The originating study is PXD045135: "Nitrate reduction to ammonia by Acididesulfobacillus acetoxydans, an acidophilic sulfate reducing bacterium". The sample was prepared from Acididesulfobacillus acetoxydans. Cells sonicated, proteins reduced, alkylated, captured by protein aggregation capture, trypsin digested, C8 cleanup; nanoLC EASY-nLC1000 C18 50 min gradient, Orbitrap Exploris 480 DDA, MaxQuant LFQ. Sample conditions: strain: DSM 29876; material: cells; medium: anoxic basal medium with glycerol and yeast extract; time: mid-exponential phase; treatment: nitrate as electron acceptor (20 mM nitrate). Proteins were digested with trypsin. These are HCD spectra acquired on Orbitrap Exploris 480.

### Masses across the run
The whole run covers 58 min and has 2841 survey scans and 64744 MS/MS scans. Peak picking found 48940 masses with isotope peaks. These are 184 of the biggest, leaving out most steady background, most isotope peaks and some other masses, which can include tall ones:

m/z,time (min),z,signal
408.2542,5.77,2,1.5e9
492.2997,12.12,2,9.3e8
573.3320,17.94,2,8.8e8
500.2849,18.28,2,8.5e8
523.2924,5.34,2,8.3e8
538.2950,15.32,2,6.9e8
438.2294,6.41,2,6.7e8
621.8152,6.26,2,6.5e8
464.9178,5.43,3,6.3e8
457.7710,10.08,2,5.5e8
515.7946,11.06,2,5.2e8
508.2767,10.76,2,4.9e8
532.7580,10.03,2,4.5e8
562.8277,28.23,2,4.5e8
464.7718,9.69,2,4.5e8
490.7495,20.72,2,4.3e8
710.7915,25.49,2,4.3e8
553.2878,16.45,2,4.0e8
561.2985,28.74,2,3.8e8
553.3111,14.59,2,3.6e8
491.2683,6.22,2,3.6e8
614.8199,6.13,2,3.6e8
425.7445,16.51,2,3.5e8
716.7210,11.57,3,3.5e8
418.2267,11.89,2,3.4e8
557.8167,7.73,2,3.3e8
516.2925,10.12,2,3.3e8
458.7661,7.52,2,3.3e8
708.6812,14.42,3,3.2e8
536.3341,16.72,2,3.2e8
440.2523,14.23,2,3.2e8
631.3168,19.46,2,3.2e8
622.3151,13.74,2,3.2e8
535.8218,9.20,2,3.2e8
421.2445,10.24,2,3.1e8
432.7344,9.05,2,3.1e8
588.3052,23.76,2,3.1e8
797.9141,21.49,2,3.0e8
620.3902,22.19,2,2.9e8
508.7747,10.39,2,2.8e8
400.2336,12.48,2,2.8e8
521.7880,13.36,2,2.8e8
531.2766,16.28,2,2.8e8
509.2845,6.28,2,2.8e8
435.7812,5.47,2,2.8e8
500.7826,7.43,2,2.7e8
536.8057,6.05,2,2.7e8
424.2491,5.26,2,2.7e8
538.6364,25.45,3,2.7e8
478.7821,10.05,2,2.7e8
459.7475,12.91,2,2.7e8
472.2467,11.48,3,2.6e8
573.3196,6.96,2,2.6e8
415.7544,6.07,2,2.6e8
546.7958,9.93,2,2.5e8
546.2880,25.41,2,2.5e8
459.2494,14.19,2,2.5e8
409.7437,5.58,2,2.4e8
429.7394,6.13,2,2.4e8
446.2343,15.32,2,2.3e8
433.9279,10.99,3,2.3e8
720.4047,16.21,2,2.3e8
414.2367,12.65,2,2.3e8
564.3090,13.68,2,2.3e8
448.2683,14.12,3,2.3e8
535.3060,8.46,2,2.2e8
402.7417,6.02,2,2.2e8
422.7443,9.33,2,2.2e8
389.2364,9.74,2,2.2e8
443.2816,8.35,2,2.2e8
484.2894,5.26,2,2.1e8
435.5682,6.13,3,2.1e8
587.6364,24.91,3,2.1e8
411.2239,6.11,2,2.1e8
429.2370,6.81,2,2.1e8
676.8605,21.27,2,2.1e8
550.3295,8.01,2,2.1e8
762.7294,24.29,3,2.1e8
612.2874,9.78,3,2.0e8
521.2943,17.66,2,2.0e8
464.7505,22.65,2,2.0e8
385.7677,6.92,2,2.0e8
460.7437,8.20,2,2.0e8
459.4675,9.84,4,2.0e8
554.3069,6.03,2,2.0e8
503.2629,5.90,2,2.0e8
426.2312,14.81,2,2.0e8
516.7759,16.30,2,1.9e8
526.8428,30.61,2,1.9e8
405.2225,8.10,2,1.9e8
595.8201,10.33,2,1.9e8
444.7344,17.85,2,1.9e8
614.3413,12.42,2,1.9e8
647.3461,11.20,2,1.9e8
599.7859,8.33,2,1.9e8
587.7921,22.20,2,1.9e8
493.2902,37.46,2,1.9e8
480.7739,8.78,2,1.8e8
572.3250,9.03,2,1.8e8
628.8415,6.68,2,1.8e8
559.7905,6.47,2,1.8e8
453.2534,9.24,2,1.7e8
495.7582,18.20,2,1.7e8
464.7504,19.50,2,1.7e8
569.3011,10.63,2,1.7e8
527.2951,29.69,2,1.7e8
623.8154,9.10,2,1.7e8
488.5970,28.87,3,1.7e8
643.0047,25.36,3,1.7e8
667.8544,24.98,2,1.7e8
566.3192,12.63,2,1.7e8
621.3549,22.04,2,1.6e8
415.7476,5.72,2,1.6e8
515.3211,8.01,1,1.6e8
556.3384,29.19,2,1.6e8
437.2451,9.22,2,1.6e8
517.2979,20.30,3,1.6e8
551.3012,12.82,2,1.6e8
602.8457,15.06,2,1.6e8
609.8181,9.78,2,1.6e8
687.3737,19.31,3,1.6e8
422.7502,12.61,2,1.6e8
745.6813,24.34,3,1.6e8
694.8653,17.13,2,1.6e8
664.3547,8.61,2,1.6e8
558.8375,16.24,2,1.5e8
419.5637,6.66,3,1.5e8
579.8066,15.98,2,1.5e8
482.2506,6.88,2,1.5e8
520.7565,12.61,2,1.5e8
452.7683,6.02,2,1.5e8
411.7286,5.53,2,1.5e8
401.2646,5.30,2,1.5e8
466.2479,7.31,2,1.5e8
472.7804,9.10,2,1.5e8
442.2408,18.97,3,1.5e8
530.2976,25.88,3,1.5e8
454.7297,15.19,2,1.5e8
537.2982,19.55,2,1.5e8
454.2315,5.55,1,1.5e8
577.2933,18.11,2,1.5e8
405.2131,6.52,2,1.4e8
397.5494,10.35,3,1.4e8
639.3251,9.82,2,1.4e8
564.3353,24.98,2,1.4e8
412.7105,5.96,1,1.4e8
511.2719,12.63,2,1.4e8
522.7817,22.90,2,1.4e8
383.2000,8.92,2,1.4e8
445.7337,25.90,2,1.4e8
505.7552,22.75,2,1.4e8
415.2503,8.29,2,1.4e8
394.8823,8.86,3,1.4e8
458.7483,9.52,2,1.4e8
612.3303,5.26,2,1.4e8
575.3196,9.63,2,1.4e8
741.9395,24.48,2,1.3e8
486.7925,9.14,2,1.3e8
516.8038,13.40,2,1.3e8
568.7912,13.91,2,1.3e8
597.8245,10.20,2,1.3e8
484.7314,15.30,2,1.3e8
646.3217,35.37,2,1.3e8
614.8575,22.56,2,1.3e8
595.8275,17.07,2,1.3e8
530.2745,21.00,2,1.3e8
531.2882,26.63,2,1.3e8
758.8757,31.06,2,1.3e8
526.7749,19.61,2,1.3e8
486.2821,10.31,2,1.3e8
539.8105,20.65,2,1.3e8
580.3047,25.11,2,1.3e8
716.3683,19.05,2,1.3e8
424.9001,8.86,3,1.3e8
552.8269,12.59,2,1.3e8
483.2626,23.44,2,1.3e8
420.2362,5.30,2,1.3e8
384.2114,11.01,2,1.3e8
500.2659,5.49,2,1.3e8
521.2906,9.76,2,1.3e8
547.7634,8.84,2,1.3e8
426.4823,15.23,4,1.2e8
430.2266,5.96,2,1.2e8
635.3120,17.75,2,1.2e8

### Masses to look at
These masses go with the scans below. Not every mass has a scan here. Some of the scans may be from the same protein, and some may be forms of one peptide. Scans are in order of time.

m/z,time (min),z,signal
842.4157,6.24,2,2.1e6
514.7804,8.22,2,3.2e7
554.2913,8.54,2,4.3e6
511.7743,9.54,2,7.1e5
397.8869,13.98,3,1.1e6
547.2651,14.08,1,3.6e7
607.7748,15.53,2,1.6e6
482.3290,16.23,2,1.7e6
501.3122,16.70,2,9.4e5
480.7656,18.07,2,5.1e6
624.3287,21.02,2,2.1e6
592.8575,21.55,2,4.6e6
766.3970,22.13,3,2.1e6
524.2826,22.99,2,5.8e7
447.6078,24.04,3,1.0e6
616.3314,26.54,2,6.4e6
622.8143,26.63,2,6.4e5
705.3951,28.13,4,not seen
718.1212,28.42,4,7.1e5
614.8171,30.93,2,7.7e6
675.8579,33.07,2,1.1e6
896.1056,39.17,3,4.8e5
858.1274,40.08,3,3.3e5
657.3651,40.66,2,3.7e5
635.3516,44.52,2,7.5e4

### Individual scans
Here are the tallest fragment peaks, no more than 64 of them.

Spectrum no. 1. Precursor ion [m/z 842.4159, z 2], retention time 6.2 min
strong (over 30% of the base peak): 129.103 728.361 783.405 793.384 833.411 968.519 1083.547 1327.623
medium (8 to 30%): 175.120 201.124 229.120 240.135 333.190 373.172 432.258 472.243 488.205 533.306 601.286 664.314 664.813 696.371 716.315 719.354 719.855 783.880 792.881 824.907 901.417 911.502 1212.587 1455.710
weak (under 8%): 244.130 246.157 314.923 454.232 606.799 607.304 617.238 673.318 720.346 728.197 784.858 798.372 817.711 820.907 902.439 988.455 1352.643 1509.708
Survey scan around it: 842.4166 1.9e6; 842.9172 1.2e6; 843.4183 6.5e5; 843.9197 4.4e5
What each peak is: 175.12 y1 +R | 246.16 y2 +A | 333.19 y3 +S | 432.26 y4 +V | 533.31 y5 +T | 696.37 y6 +Y | 783.41 y7 +S | 911.50 y8 +K | 968.52 y9 +G | 1083.55 y10 +D | 1212.59 y11 +E | 606.80 y11++ | 1327.62 y12 +D | 664.31 y12++ | 1455.71 y13 +K | 728.36 y13++ | 792.88 y14++ +E | 229.12 b2 +VE | 472.24 b4 +KD | 601.29 b5 +E | 716.32 b6 +D | 988.46 b9 +GKS | 1509.71 b14 | 719.35 y13-H2O++ | 719.86 y13-NH3++ | 783.88 y14-H2O++ | 454.23 b4-H2O | 201.12 a2 | 833.41 p-H2O++ | 244.13 int. KD | 373.17 int. EKD | 607.30 y11++ isotope | 664.81 y12++ isotope | 793.38 y14++ isotope
Best candidate: VEKDEDGKSYTVSAR (prob. 0.99)
Source protein: Flagellar protein YcgR (DEACI_0252, A0A8S0X712)

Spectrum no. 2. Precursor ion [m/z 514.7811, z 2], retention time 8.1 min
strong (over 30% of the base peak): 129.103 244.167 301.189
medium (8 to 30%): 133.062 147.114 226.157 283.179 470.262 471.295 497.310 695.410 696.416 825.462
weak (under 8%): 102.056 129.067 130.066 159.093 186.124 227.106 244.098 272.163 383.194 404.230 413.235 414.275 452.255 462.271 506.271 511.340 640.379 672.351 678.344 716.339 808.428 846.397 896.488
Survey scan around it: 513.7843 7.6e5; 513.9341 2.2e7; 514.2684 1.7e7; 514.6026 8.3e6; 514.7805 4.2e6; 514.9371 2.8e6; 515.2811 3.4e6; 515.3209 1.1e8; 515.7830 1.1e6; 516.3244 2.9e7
What each peak is: 133.06 y2 +GG | 511.34 b4 | 640.38 b5 +E | 825.46 b7 +QG | 413.24 b7++ | 896.49 b8 +A | 808.43 b7-NH3 | 404.23 b7-H2O++ | 506.27 p-NH3++ | 102.06 immonium E
Best candidate: IRQLEQGAGG (prob. 0.90)
Source protein: UvrB/UvrC protein (DEACI_0690, A0A8S0WW49)

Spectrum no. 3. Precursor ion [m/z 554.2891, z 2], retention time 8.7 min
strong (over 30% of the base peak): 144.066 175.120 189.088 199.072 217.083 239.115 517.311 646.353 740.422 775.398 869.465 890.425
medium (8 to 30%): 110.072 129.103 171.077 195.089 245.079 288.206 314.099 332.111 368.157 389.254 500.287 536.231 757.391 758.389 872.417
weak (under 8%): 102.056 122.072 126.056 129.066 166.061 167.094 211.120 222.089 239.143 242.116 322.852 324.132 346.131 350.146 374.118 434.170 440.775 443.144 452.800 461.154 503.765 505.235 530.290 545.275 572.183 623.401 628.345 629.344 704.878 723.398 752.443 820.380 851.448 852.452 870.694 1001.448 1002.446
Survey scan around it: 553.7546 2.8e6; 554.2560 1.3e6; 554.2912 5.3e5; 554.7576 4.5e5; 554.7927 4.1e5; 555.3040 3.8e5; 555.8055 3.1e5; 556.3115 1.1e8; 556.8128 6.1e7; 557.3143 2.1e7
What each peak is: 175.12 y1 +R | 530.29 y4 +FAH | 740.42 y6 +PI | 869.47 y7 +E | 503.77 y8++ +H | 239.12 b2 +TH | 368.16 b3 +E | 723.40 y6-NH3 | 851.45 y7-H2O | 350.15 b3-H2O | 211.12 a2 | 102.06 immonium E | 110.07 immonium H
Best candidate: THEPIFAHR (prob. 0.99)
Source protein: RNA polymerase sigma factor 54 interaction domain protein (DEACI_2528, A0A8S0W3N3)

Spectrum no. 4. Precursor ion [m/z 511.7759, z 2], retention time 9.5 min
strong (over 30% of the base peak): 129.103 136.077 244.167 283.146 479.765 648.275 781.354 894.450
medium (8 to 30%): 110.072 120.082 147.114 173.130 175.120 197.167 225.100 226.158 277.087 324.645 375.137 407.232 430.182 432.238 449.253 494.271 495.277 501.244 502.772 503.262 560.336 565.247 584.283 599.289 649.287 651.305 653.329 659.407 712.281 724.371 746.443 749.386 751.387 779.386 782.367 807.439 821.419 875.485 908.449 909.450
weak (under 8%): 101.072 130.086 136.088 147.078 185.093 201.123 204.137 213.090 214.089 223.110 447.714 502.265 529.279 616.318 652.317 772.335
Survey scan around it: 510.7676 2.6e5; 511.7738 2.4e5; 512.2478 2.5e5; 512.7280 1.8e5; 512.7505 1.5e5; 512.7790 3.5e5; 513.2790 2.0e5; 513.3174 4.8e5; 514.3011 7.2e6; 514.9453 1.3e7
What each peak is: 147.11 y1 +K | 244.17 y2 +P | 407.23 y3 +Y | 652.32 y5 +NM | 781.35 y6 +E | 894.45 y7 +I | 616.32 b5 | 779.39 b6 +Y | 129.10 y1-H2O | 130.09 y1-NH3 | 226.16 y2-H2O | 599.29 b5-NH3 | 751.39 a6 | 502.77 p-H2O++ | 503.26 p-NH3++ | 375.14 int. ENM | 136.08 immonium Y
Best candidate: KIENMYPK (prob. 0.99)
Source protein: ABC transporter (DEACI_1348, A0A8S0X4R3)

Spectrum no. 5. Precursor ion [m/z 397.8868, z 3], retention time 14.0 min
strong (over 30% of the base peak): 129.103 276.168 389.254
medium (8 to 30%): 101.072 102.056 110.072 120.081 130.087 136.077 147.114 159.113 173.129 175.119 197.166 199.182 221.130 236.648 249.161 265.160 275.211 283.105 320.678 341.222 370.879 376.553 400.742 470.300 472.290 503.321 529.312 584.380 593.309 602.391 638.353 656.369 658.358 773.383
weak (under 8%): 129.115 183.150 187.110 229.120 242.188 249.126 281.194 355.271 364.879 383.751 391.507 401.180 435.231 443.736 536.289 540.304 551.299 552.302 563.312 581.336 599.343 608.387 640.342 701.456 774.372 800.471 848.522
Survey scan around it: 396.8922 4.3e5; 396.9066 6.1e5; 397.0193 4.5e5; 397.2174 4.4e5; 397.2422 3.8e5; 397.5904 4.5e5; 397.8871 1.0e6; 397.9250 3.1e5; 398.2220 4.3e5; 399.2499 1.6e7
What each peak is: 175.12 y1 +R | 276.17 y2 +T | 389.25 y3 +L | 536.29 y4 +M(ox) | 593.31 y5 +G | 242.19 b2 +KL | 355.27 b3 +L | 470.30 b4 +D | 599.34 b5 +E | 656.37 b6 +G | 472.29 y4-CH4SO | 529.31 y5-CH4SO | 658.36 y6-CH4SO | 773.38 y7-CH4SO | 581.34 b5-H2O | 638.35 b6-H2O | 376.55 p-CH4SO+++ | 102.06 immonium E | 129.12 immonium R
Best candidate: KLLDEGM(ox)LTR (prob. 0.99)
Source protein: Uncharacterized protein (DEACI_2496, A0A8S0XXK7)

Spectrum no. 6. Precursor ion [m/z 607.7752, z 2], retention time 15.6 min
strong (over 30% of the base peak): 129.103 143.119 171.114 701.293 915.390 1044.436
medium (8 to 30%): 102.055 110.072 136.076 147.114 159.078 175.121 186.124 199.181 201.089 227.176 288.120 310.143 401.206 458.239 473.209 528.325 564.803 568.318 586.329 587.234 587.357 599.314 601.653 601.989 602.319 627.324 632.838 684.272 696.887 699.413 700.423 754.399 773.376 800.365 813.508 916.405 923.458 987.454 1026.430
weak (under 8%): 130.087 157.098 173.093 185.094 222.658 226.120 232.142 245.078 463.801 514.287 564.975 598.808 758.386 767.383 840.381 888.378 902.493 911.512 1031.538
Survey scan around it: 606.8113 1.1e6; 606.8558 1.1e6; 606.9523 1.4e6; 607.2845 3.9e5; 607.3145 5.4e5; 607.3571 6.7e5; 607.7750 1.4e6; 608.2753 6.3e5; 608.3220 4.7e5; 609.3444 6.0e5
What each peak is: 147.11 y1 +K | 310.14 y2 +M(diox) | 473.21 y3 +Y | 701.29 y5 +NN | 800.37 y6 +V | 915.39 y7 +D | 1044.44 y8 +E | 171.11 b2 +GL | 129.10 y1-H2O | 130.09 y1-NH3 | 684.27 y5-NH3 | 1026.43 y8-H2O | 888.38 b8-NH3 | 143.12 a2 | 102.06 immonium E | 136.08 immonium Y
Best candidate: GLEDVNNYM(diox)K (prob. 0.90)
Source protein: Uncharacterized protein (DEACI_2496, A0A8S0XXK7)

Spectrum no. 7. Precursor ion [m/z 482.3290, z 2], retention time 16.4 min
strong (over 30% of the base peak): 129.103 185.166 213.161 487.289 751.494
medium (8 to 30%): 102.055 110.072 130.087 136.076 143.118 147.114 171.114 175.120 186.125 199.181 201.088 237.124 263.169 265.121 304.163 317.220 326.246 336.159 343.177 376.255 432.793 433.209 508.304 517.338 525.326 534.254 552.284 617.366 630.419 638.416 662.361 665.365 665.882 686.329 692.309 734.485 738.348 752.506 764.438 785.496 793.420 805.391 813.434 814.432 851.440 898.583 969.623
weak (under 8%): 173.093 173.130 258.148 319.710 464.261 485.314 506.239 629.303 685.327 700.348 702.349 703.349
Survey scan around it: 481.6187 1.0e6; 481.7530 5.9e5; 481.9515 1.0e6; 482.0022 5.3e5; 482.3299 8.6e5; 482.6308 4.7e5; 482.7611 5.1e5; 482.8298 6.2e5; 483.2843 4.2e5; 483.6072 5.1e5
What each peak is: 175.12 y1 +R | 525.33 y4 +PRP | 263.17 y4++ | 638.42 y5 +L | 319.71 y5++ | 751.49 y6 +L | 376.26 y6++ | 432.79 y7++ +I | 213.16 b2 +VI | 326.25 b3 +L | 508.30 y4-NH3 | 734.49 y6-NH3 | 185.17 a2
Best candidate: VILLPRPR (prob. 0.95)
Source protein: AAA-ATPase-like protein (DEACI_1852, A0A8S0W7W1)
Looks chimeric with: RGEYEGLKESIKTEER (4+), giving 304.16 y2 | 343.18 b3 | 433.21 y3 | 506.24 b4 | 534.25 y4 | 692.31 b6 | 805.39 b7

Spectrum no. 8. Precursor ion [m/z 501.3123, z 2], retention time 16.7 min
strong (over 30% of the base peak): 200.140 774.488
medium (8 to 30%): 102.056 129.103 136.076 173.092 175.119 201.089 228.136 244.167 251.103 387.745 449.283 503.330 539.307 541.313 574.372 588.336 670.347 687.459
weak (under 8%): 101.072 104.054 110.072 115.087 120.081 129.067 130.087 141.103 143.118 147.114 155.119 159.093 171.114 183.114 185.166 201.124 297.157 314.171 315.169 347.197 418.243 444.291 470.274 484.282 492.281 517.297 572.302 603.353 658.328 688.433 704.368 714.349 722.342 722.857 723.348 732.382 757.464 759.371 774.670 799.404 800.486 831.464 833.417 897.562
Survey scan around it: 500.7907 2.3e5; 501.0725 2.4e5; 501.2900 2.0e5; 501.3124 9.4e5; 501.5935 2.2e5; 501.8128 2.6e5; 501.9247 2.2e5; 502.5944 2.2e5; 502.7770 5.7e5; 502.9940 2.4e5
What each peak is: 175.12 y1 +R | 503.33 y4 +SLK | 574.37 y5 +A | 687.46 y6 +L | 774.49 y7 +S | 387.75 y7++ | 444.29 y8++ +I | 228.14 b2 +NI | 315.17 b3 +S | 757.46 y7-NH3 | 297.16 b3-H2O | 200.14 a2 | 183.11 int. IS-H2O | 201.12 int. IS
Best candidate: NISLASLKR (prob. 0.99)
Source protein: ABC transporter (DEACI_1348, A0A8S0X4R3)
Looks chimeric with: AELVAAVAEK (2+), giving 147.11 y1 | 201.09 b2 | 314.17 b3 | 347.20 y3 | 484.28 b5 | 517.30 y5 | 588.34 y6

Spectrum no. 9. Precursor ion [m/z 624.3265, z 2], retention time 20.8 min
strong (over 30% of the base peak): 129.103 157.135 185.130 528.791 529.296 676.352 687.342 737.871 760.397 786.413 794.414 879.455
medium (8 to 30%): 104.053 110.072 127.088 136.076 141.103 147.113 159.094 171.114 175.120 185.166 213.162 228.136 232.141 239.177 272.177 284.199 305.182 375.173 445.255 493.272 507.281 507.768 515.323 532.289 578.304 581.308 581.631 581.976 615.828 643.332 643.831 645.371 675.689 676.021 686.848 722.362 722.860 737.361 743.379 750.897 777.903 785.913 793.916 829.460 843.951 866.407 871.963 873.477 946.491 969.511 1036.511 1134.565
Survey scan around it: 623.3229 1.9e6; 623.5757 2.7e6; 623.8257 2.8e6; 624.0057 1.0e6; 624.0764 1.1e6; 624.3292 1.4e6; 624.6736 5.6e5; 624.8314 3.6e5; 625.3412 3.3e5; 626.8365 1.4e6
What each peak is: 175.12 y1 +R | 445.26 y5 | 532.29 y6 +S | 645.37 y7 +L | 760.40 y8 +D | 873.48 y9 +L | 1134.57 y12 +GGM(ox) | 171.11 b2 +LG | 228.14 b3 +G | 375.17 b4 +M(ox) | 743.38 y8-NH3 | 104.05 immonium M
Best candidate: LGGM(ox)LDLSGGGVR (prob. 0.99)
Source protein: Flagellar protein YcgR (DEACI_0252, A0A8S0X712)

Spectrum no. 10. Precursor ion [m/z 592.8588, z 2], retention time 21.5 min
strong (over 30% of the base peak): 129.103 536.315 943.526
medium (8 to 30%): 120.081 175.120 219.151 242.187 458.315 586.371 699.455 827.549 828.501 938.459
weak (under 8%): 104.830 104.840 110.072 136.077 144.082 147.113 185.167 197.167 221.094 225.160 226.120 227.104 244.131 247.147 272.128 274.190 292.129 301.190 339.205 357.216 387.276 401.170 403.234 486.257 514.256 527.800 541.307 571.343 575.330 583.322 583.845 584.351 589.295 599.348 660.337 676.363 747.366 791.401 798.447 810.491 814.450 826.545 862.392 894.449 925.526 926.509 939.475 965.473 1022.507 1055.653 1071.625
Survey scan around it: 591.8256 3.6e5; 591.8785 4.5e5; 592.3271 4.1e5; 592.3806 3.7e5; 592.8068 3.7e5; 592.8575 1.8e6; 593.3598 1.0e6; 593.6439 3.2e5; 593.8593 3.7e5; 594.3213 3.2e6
What each peak is: 175.12 y1 +R | 274.19 y2 +V | 387.28 y3 +L | 458.32 y4 +A | 586.37 y5 +Q | 699.46 y6 +L | 828.50 y7 +E | 943.53 y8 +D | 1071.63 y9 +K | 536.32 y9++ | 242.19 b2 +LK | 357.22 b3 +D | 486.26 b4 +E | 599.35 b5 +L | 798.45 b7 +QA | 810.49 y7-H2O | 925.53 y8-H2O | 926.51 y8-NH3 | 527.80 y9-NH3++ | 225.16 b2-NH3 | 339.21 b3-H2O | 583.85 p-H2O++ | 584.35 p-NH3++ | 244.13 int. KD
Best candidate: LKDELQALVR (prob. 0.99)
Source protein: UvrB/UvrC protein (DEACI_0690, A0A8S0WW49)

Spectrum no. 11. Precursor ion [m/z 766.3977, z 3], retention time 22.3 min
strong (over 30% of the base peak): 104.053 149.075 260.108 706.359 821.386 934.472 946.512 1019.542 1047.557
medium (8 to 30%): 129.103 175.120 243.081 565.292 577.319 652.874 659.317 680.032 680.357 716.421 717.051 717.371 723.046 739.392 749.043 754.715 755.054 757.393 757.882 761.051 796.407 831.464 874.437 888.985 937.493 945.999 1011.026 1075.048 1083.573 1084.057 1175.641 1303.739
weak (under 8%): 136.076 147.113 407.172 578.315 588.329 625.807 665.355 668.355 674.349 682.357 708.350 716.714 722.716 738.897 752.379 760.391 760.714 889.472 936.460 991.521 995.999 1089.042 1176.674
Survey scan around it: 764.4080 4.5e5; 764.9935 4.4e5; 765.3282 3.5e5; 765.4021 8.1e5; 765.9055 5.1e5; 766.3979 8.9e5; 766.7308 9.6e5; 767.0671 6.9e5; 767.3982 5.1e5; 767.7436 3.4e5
What each peak is: 175.12 y1 +R | 577.32 y5 | 706.36 y6 +E | 821.39 y7 +D | 934.47 y8 +L | 1047.56 y9 +L | 1175.64 y10 +K | 588.33 y10++ | 1303.74 y11 +K | 716.42 y12++ +K | 831.46 y14++ +TE | 888.99 y15++ +D | 946.00 y16++ +N | 1019.54 y17++ +F | 680.03 y17+++ | 1083.57 y18++ +Q | 722.72 y18+++ | 260.11 b2 +MQ | 407.17 b3 +F | 625.81 b10++ | 682.36 b11++ +L | 738.90 b12++ +L | 796.41 b13++ +D | 937.49 y16-NH3++ | 1011.03 y17-NH3++ | 1075.05 y18-NH3++ | 243.08 b2-NH3 | 760.39 p-H2O+++ | 760.71 p-NH3+++ | 104.05 immonium M | 723.05 y18+++ isotope | 761.05 p-NH3+++ isotope
Best candidate: MQFNDTEKKKLLDEGMLTR (prob. 0.99)
Source protein: Uncharacterized protein (DEACI_2496, A0A8S0XXK7)

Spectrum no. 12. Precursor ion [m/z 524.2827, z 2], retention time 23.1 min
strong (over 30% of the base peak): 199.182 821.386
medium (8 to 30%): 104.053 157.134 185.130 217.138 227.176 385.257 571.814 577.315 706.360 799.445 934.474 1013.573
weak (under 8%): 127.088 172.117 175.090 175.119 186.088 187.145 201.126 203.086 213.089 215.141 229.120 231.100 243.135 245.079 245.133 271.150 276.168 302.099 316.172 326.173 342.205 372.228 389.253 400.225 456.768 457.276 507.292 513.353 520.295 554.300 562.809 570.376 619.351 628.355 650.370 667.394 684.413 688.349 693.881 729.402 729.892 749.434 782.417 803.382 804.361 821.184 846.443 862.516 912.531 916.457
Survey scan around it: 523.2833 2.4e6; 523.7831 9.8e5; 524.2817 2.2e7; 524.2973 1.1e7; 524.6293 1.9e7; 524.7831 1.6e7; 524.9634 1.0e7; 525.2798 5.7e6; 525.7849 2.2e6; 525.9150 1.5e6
Against scan 11, the neutral mass is about 1249.62 Da lighter. Shared peaks include that scan's y1, y5, y6, y7 and y8.
What each peak is: 175.12 y1 +R | 276.17 y2 +T | 389.25 y3 +L | 520.30 y4 +M | 577.32 y5 +G | 706.36 y6 +E | 821.39 y7 +D | 934.47 y8 +L | 227.18 b2 +LL | 342.21 b3 +D | 372.23 y3-NH3 | 688.35 y6-H2O | 803.38 y7-H2O | 804.36 y7-NH3 | 916.46 y8-H2O | 199.18 a2 | 187.15 int. LT-CO | 201.13 int. LD-CO | 215.14 int. LT | 217.14 int. ML-CO | 229.12 int. LD | 245.08 int. DE | 245.13 int. ML | 302.10 int. DEG | 104.05 immonium M
Best candidate: LLDEGMLTR (prob. 0.99)
Source protein: Uncharacterized protein (DEACI_2496, A0A8S0XXK7)
Looks chimeric with: LAMIETLDNGKPIR (3+), giving 185.13 b2 | 316.17 b3 | 385.26 y3 | 513.35 y4 | 570.38 y5 | 799.45 y7 | 912.53 y8 | 1013.57 y9

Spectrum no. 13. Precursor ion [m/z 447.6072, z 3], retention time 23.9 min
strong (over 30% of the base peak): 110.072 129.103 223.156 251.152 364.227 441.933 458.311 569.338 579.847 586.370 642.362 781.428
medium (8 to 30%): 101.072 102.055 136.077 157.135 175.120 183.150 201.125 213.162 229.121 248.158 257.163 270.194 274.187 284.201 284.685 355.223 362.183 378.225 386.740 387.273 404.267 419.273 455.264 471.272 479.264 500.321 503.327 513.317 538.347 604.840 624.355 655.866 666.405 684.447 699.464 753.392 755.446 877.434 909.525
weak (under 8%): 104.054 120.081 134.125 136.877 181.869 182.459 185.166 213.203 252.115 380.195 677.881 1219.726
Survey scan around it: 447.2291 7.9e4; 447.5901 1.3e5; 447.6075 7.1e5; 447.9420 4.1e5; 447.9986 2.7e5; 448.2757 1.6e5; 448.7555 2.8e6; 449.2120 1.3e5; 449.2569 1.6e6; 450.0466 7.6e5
Relative to scan 10, the neutral mass is about 156.10 Da heavier. The peaks in common include that scan's y1, y2, y3, y4 and y5. Moved by the same mass: that scan's b3 to 513.32 (b4 here), b4 to 642.36 (b5 here), b5 to 755.45 (b6 here).
What each peak is: 175.12 y1 +R | 274.19 y2 +V | 387.27 y3 +L | 458.31 y4 +A | 586.37 y5 +Q | 270.19 b2 +RL | 513.32 b4 +KD | 257.16 b4++ | 642.36 b5 +E | 755.45 b6 +L | 378.23 b6++ | 569.34 y5-NH3 | 248.16 b4-H2O++ | 624.36 b5-H2O | 441.93 p-NH3+++ | 101.07 immonium Q | 102.06 immonium E
Best candidate: RLKDELQALVR (prob. 0.99)
Source protein: UvrB/UvrC protein (DEACI_0690, A0A8S0WW49)
Looks chimeric with: HIEVTDALKDYVTKR (4+), giving 251.15 b2 | 380.20 b3 | 404.27 y3 | 479.26 b4 | 781.43 y6 | 909.53 y7

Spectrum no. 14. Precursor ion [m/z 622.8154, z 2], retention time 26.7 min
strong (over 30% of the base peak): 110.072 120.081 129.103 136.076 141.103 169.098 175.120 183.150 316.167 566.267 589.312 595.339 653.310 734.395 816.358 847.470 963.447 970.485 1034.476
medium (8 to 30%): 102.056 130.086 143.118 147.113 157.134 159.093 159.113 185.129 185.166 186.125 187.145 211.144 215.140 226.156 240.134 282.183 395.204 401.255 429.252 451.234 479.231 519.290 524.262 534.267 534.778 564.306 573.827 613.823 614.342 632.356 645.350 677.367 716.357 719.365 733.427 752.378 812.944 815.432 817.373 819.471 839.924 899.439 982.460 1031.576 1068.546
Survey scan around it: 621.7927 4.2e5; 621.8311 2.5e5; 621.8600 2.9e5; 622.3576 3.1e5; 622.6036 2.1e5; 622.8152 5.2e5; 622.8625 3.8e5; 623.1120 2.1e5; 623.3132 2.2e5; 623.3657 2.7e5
What each peak is: 175.12 y1 +R | 653.31 y5 | 816.36 y6 +Y | 963.45 y7 +F | 1034.48 y8 +A | 566.27 y9++ +P | 211.14 b2 +LP | 282.18 b3 +A | 429.25 b4 +F | 589.31 y5-CH4SO | 752.38 y6-CH4SO | 899.44 y7-CH4SO | 970.49 y8-CH4SO | 183.15 a2 | 401.26 a4 | 316.17 int. PAF | 479.23 int. PAFY | 120.08 immonium F | 136.08 immonium Y
Best candidate: LPAFYPM(ox)AYR (prob. 0.99)
Source protein: Flagellar protein YcgR (DEACI_0252, A0A8S0X712)

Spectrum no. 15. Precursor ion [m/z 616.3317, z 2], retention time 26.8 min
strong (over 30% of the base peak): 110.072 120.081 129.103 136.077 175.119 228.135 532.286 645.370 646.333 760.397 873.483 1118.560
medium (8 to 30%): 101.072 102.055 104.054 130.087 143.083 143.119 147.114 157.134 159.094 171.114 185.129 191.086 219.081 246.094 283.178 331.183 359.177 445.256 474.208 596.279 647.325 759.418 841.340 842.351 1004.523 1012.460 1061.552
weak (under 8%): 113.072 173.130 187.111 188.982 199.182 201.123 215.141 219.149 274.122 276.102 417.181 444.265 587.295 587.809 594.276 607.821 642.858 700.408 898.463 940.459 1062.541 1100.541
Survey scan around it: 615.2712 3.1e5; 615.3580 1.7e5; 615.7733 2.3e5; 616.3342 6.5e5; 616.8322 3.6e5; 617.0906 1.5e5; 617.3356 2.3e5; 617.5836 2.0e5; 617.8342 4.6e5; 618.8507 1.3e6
Relative to scan 9, this peptide measures about 15.99 Da lighter. Recurring here: that scan's b2, b3, y1, y5, y6, y7, y8 and y9. Moved by the same mass: scan 9's b4 to 359.18, y12 to 1118.56.
What each peak is: 175.12 y1 +R | 445.26 y5 | 532.29 y6 +S | 645.37 y7 +L | 760.40 y8 +D | 873.48 y9 +L | 1004.52 y10 +M | 1061.55 y11 +G | 1118.56 y12 +G | 171.11 b2 +LG | 228.14 b3 +G | 359.18 b4 +M | 587.30 b6 +LD | 1100.54 y12-H2O | 940.46 b11-H2O | 143.12 a2 | 331.18 a4 | 607.82 p-NH3++ | 173.13 int. LS-CO | 201.12 int. LS | 246.09 int. GGM | 417.18 int. GMLD | 104.05 immonium M
Best candidate: LGGMLDLSGGGVR (prob. 0.99)
Source protein: Flagellar protein YcgR (DEACI_0252, A0A8S0X712)

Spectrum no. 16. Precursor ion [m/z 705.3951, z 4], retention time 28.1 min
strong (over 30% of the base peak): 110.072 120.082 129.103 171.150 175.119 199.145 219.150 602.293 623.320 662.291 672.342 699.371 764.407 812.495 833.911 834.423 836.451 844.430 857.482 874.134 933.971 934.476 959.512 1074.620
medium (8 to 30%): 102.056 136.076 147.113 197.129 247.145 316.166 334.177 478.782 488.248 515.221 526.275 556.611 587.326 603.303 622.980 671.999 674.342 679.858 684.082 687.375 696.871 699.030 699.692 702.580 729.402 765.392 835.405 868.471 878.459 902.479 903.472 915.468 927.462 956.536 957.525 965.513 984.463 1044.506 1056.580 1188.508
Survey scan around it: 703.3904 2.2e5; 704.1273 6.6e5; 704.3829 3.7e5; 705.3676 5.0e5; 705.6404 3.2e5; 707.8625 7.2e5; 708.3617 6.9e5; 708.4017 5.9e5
What each peak is: 175.12 y1 +R | 602.29 y6 | 844.43 y8 +NK | 957.53 y9 +L | 1056.58 y10 +V | 764.41 y15++ | 878.46 y17++ +PM | 836.45 y24+++ | 874.13 y25+++ +L | 199.15 b2 +VV | 171.15 a2 | 102.06 immonium E
Best candidate: VVLPGLRQEAPMAVTAEVLNKPGSGER (prob. 0.90)
Source protein: M42 glutamyl aminopeptidase protein (DEACI_1929, A0A8S0Y2W0)

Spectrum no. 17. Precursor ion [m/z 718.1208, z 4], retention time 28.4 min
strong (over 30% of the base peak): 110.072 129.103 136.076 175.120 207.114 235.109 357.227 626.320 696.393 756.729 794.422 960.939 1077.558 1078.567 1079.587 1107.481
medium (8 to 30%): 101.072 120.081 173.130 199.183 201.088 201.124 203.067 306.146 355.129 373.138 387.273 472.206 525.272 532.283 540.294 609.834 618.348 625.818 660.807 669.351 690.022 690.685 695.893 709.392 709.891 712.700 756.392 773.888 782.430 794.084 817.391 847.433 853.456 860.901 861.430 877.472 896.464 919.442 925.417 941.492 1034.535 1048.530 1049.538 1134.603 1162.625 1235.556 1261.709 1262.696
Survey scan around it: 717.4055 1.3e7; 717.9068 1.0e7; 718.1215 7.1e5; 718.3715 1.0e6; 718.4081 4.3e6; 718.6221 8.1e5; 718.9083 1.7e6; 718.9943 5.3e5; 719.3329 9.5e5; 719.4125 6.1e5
What each peak is: 175.12 y1 +R | 532.28 y5 | 669.35 y6 +H | 782.43 y7 +I | 853.46 y8 +A | 1077.56 y21++ | 756.39 y22+++ +I | 794.08 y23+++ +L | 203.07 b2 +SD | 373.14 b4-H2O | 472.21 b5-H2O | 101.07 immonium Q | 110.07 immonium H | 120.08 immonium F | 756.73 y22+++ isotope | 794.42 y23+++ isotope
Best candidate: SDSTVLISGESGTGKELFAHAIHAASQR (prob. 0.90)
Source protein: RNA polymerase sigma factor 54 interaction domain protein (DEACI_2528, A0A8S0W3N3)

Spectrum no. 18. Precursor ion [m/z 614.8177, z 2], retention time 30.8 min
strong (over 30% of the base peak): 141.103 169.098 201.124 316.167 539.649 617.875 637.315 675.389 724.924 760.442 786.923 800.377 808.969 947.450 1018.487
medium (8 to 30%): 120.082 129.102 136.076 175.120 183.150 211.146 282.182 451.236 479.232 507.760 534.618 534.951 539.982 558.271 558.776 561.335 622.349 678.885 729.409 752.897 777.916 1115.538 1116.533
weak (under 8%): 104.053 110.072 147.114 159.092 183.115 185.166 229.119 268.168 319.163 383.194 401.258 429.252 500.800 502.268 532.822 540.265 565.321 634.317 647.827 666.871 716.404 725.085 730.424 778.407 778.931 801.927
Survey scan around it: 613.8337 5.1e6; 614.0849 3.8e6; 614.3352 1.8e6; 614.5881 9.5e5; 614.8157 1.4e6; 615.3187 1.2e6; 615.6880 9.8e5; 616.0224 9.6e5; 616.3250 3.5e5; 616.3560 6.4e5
Relative to scan 14, this peptide measures about 16.00 Da lighter. Recurring here: that scan's b2, b3, b4 and y1. Shifted by that mass, divided by the ion's charge: scan 14's y5 to 637.32, y6 to 800.38, y7 to 947.45, y8 to 1018.49, y9++ to 558.27.
What each peak is: 175.12 y1 +R | 540.27 y4 +MAY | 637.32 y5 +P | 319.16 y5++ | 800.38 y6 +Y | 947.45 y7 +F | 1018.49 y8 +A | 1115.54 y9 +P | 558.27 y9++ | 211.15 b2 +LP | 282.18 b3 +A | 429.25 b4 +F | 183.15 a2 | 401.26 a4 | 316.17 int. PAF | 479.23 int. PAFY | 104.05 immonium M | 120.08 immonium F | 136.08 immonium Y | 558.78 y9++ isotope | 1116.53 y9 isotope
Best candidate: LPAFYPMAYR (prob. 0.99)
Source protein: Flagellar protein YcgR (DEACI_0252, A0A8S0X712)

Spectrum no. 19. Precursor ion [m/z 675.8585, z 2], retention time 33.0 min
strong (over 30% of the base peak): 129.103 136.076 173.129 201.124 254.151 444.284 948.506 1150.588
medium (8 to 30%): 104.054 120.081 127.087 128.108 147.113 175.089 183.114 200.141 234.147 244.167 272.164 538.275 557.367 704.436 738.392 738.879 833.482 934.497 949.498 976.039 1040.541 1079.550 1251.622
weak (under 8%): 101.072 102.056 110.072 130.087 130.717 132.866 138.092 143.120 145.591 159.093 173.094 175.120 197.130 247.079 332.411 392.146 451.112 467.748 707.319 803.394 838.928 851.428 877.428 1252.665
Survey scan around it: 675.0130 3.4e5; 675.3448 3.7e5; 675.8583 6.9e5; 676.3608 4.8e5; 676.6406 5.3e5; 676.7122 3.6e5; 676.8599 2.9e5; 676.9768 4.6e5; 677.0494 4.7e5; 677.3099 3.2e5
What each peak is: 147.11 y1 +K | 234.15 y2 +S | 444.28 y4 +PL | 557.37 y5 +L | 704.44 y6 +F | 833.48 y7 +E | 948.51 y8 +D | 1079.55 y9 +M | 1150.59 y10 +A | 1251.62 y11 +T | 201.12 b2 +VT | 272.16 b3 +A | 129.10 y1-H2O | 130.09 y1-NH3 | 183.11 b2-H2O | 254.15 b3-H2O | 173.13 a2 | 244.17 a3 | 173.09 int. TA | 392.15 int. DEF | 102.06 immonium E | 104.05 immonium M | 120.08 immonium F
Best candidate: VTAMDEFLPLSK (prob. 0.99)
Source protein: M42 glutamyl aminopeptidase protein (DEACI_1929, A0A8S0Y2W0)

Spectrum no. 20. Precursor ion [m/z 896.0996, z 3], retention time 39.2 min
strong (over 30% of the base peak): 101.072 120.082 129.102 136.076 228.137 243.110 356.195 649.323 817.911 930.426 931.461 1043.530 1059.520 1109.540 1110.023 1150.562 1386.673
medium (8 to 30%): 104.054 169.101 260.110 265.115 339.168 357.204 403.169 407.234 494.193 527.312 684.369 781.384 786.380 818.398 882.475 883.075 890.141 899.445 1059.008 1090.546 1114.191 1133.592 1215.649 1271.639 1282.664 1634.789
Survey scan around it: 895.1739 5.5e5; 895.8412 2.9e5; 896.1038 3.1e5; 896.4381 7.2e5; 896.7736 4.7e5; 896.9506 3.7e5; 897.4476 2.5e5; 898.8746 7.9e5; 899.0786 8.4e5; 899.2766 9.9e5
What each peak is: 649.32 y5 | 786.38 y6 +H | 930.43 y8 +GS | 1043.53 y9 +L | 1271.64 y11 +DI | 1386.67 y12 +D | 1634.79 y14 +TF | 817.91 y14++ | 899.45 y15++ +Y | 228.14 b2 +IN | 356.20 b3 +Q | 129.10 y1-H2O | 339.17 b3-NH3 | 1059.01 b19-H2O++ | 1059.52 b19-NH3++ | 243.11 int. NQ | 101.07 immonium Q | 104.05 immonium M | 120.08 immonium F | 136.08 immonium Y
Best candidate: INQITTSMYTFDDILGSHPEFEK (prob. 0.90)
Source protein: RNA polymerase sigma factor 54 interaction domain protein (DEACI_2528, A0A8S0W3N3)

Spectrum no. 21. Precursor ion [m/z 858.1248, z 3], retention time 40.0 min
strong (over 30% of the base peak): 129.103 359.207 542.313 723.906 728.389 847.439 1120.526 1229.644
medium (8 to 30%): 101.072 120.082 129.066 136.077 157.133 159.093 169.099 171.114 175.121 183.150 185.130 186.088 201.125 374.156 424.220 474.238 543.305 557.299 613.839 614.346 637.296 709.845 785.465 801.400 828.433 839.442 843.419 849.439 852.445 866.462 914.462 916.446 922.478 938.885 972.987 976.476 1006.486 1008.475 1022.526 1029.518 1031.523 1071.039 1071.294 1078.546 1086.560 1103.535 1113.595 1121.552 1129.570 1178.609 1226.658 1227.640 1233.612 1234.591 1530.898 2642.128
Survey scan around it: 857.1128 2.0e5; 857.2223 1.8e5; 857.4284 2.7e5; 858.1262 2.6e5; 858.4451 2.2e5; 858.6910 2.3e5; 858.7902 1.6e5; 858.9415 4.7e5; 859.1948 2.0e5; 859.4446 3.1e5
What each peak is: 175.12 y1 +R | 542.31 y5 | 728.39 y6 +W | 843.42 y7 +D | 1006.49 y8 +Y | 1120.53 y9 +N | 1233.61 y10 +L | 1129.57 y20++ | 785.47 b8 | 1113.60 b11 +AEQ | 557.30 b11++ | 1226.66 b12 +L | 613.84 b12++ | 852.45 p-NH3+++ | 101.07 immonium Q | 136.08 immonium Y | 159.09 immonium W
Best candidate: KVSGLTAQAEQLLLNYDWPGNVR (prob. 0.99)
Source protein: RNA polymerase sigma factor 54 interaction domain protein (DEACI_2528, A0A8S0W3N3)

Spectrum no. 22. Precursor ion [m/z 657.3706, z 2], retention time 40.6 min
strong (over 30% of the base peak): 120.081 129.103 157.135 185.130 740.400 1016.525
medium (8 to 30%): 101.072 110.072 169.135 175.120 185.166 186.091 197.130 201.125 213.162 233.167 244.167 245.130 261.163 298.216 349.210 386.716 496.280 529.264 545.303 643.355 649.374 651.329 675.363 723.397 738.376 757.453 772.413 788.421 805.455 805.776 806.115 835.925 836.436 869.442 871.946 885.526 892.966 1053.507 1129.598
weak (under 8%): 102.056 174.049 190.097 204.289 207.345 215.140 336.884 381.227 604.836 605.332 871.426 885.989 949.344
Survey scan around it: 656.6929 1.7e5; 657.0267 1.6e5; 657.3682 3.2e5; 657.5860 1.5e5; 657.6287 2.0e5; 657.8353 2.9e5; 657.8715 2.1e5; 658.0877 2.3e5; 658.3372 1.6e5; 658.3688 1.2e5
What each peak is: 349.21 y3 +TTK | 496.28 y4 +F | 643.36 y5 +F | 740.40 y6 +P | 869.44 y7 +E | 1016.53 y8 +F | 1129.60 y9 +I | 185.13 b2 +AL | 298.22 b3 +I | 129.10 y1-H2O | 157.14 a2 | 233.17 int. IF-CO | 245.13 int. PF | 261.16 int. IF | 102.06 immonium E | 120.08 immonium F
Best candidate: ALIFEPFFTTK (prob. 0.90)
Source protein: histidine kinase (DEACI_0709, A0A8S0X3G0)

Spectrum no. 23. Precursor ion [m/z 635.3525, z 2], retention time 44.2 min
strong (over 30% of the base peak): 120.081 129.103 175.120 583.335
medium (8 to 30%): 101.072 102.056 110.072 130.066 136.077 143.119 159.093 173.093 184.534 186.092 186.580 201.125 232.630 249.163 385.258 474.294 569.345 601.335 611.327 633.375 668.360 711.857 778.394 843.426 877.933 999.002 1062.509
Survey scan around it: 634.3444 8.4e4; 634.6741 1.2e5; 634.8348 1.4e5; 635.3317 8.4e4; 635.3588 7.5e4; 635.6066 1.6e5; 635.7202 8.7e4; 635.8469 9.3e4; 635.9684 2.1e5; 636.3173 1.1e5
What each peak is: -
Best candidate: unassigned

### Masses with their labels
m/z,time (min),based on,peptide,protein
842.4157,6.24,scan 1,VEKDEDGKSYTVSAR,Flagellar protein YcgR (A0A8S0X712)
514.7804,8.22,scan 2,IRQLEQGAGG,UvrB/UvrC protein (A0A8S0WW49)
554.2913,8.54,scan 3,THEPIFAHR,RNA polymerase sigma factor 54 interaction domain protein (A0A8S0W3N3)
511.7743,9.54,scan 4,KIENMYPK,ABC transporter (A0A8S0X4R3)
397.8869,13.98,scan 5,KLLDEGM(ox)LTR,Uncharacterized protein (A0A8S0XXK7)
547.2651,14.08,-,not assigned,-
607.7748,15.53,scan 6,GLEDVNNYM(diox)K,Uncharacterized protein (A0A8S0XXK7)
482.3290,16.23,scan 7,VILLPRPR,AAA-ATPase-like protein (A0A8S0W7W1)
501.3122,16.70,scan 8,NISLASLKR,ABC transporter (A0A8S0X4R3)
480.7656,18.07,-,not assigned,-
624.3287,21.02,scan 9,LGGM(ox)LDLSGGGVR,Flagellar protein YcgR (A0A8S0X712)
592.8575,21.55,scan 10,LKDELQALVR,UvrB/UvrC protein (A0A8S0WW49)
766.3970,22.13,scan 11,MQFNDTEKKKLLDEGMLTR,Uncharacterized protein (A0A8S0XXK7)
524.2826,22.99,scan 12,LLDEGMLTR,Uncharacterized protein (A0A8S0XXK7)
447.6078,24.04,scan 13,RLKDELQALVR,UvrB/UvrC protein (A0A8S0WW49)
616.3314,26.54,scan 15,LGGMLDLSGGGVR,Flagellar protein YcgR (A0A8S0X712)
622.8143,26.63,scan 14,LPAFYPM(ox)AYR,Flagellar protein YcgR (A0A8S0X712)
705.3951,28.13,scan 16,VVLPGLRQEAPMAVTAEVLNKPGSGER,M42 glutamyl aminopeptidase protein (A0A8S0Y2W0)
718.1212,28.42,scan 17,SDSTVLISGESGTGKELFAHAIHAASQR,RNA polymerase sigma factor 54 interaction domain protein (A0A8S0W3N3)
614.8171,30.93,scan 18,LPAFYPMAYR,Flagellar protein YcgR (A0A8S0X712)
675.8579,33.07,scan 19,VTAMDEFLPLSK,M42 glutamyl aminopeptidase protein (A0A8S0Y2W0)
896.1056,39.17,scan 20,INQITTSMYTFDDILGSHPEFEK,RNA polymerase sigma factor 54 interaction domain protein (A0A8S0W3N3)
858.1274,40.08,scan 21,KVSGLTAQAEQLLLNYDWPGNVR,RNA polymerase sigma factor 54 interaction domain protein (A0A8S0W3N3)
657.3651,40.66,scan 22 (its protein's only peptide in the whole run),ALIFEPFFTTK,histidine kinase (A0A8S0X3G0) (rests on one peptide)
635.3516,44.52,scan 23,not assigned,-

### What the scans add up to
- Scans 1, 9, 14, 15 and 18: 3 peptides of Flagellar protein YcgR (DEACI_0252, A0A8S0X712). These scans cover residues 105-114, 126-138 and 171-185 of its 214 residues.
- Scans 2, 10 and 13: 3 peptides of UvrB/UvrC protein (DEACI_0690, A0A8S0WW49). These scans cover residues 133-143 and 157-166 of its 166 residues.
- Scans 3, 17, 20 and 21: 4 peptides of RNA polymerase sigma factor 54 interaction domain protein (DEACI_2528, A0A8S0W3N3). These scans cover residues 223-231, 288-310, 321-348 and 497-519 of its 607 residues.
- Scans 4 and 8: 2 peptides of ABC transporter (DEACI_1348, A0A8S0X4R3). These scans cover residues 246-253 and 364-372 of its 509 residues.
- Scans 5, 6, 11 and 12: 4 peptides of Uncharacterized protein (DEACI_2496, A0A8S0XXK7). These scans cover residues 1-19 and 53-62 of its 69 residues.
- Scans 16 and 19: 2 peptides of M42 glutamyl aminopeptidase protein (DEACI_1929, A0A8S0Y2W0). These scans cover residues 628-654 and 683-694 of its 771 residues.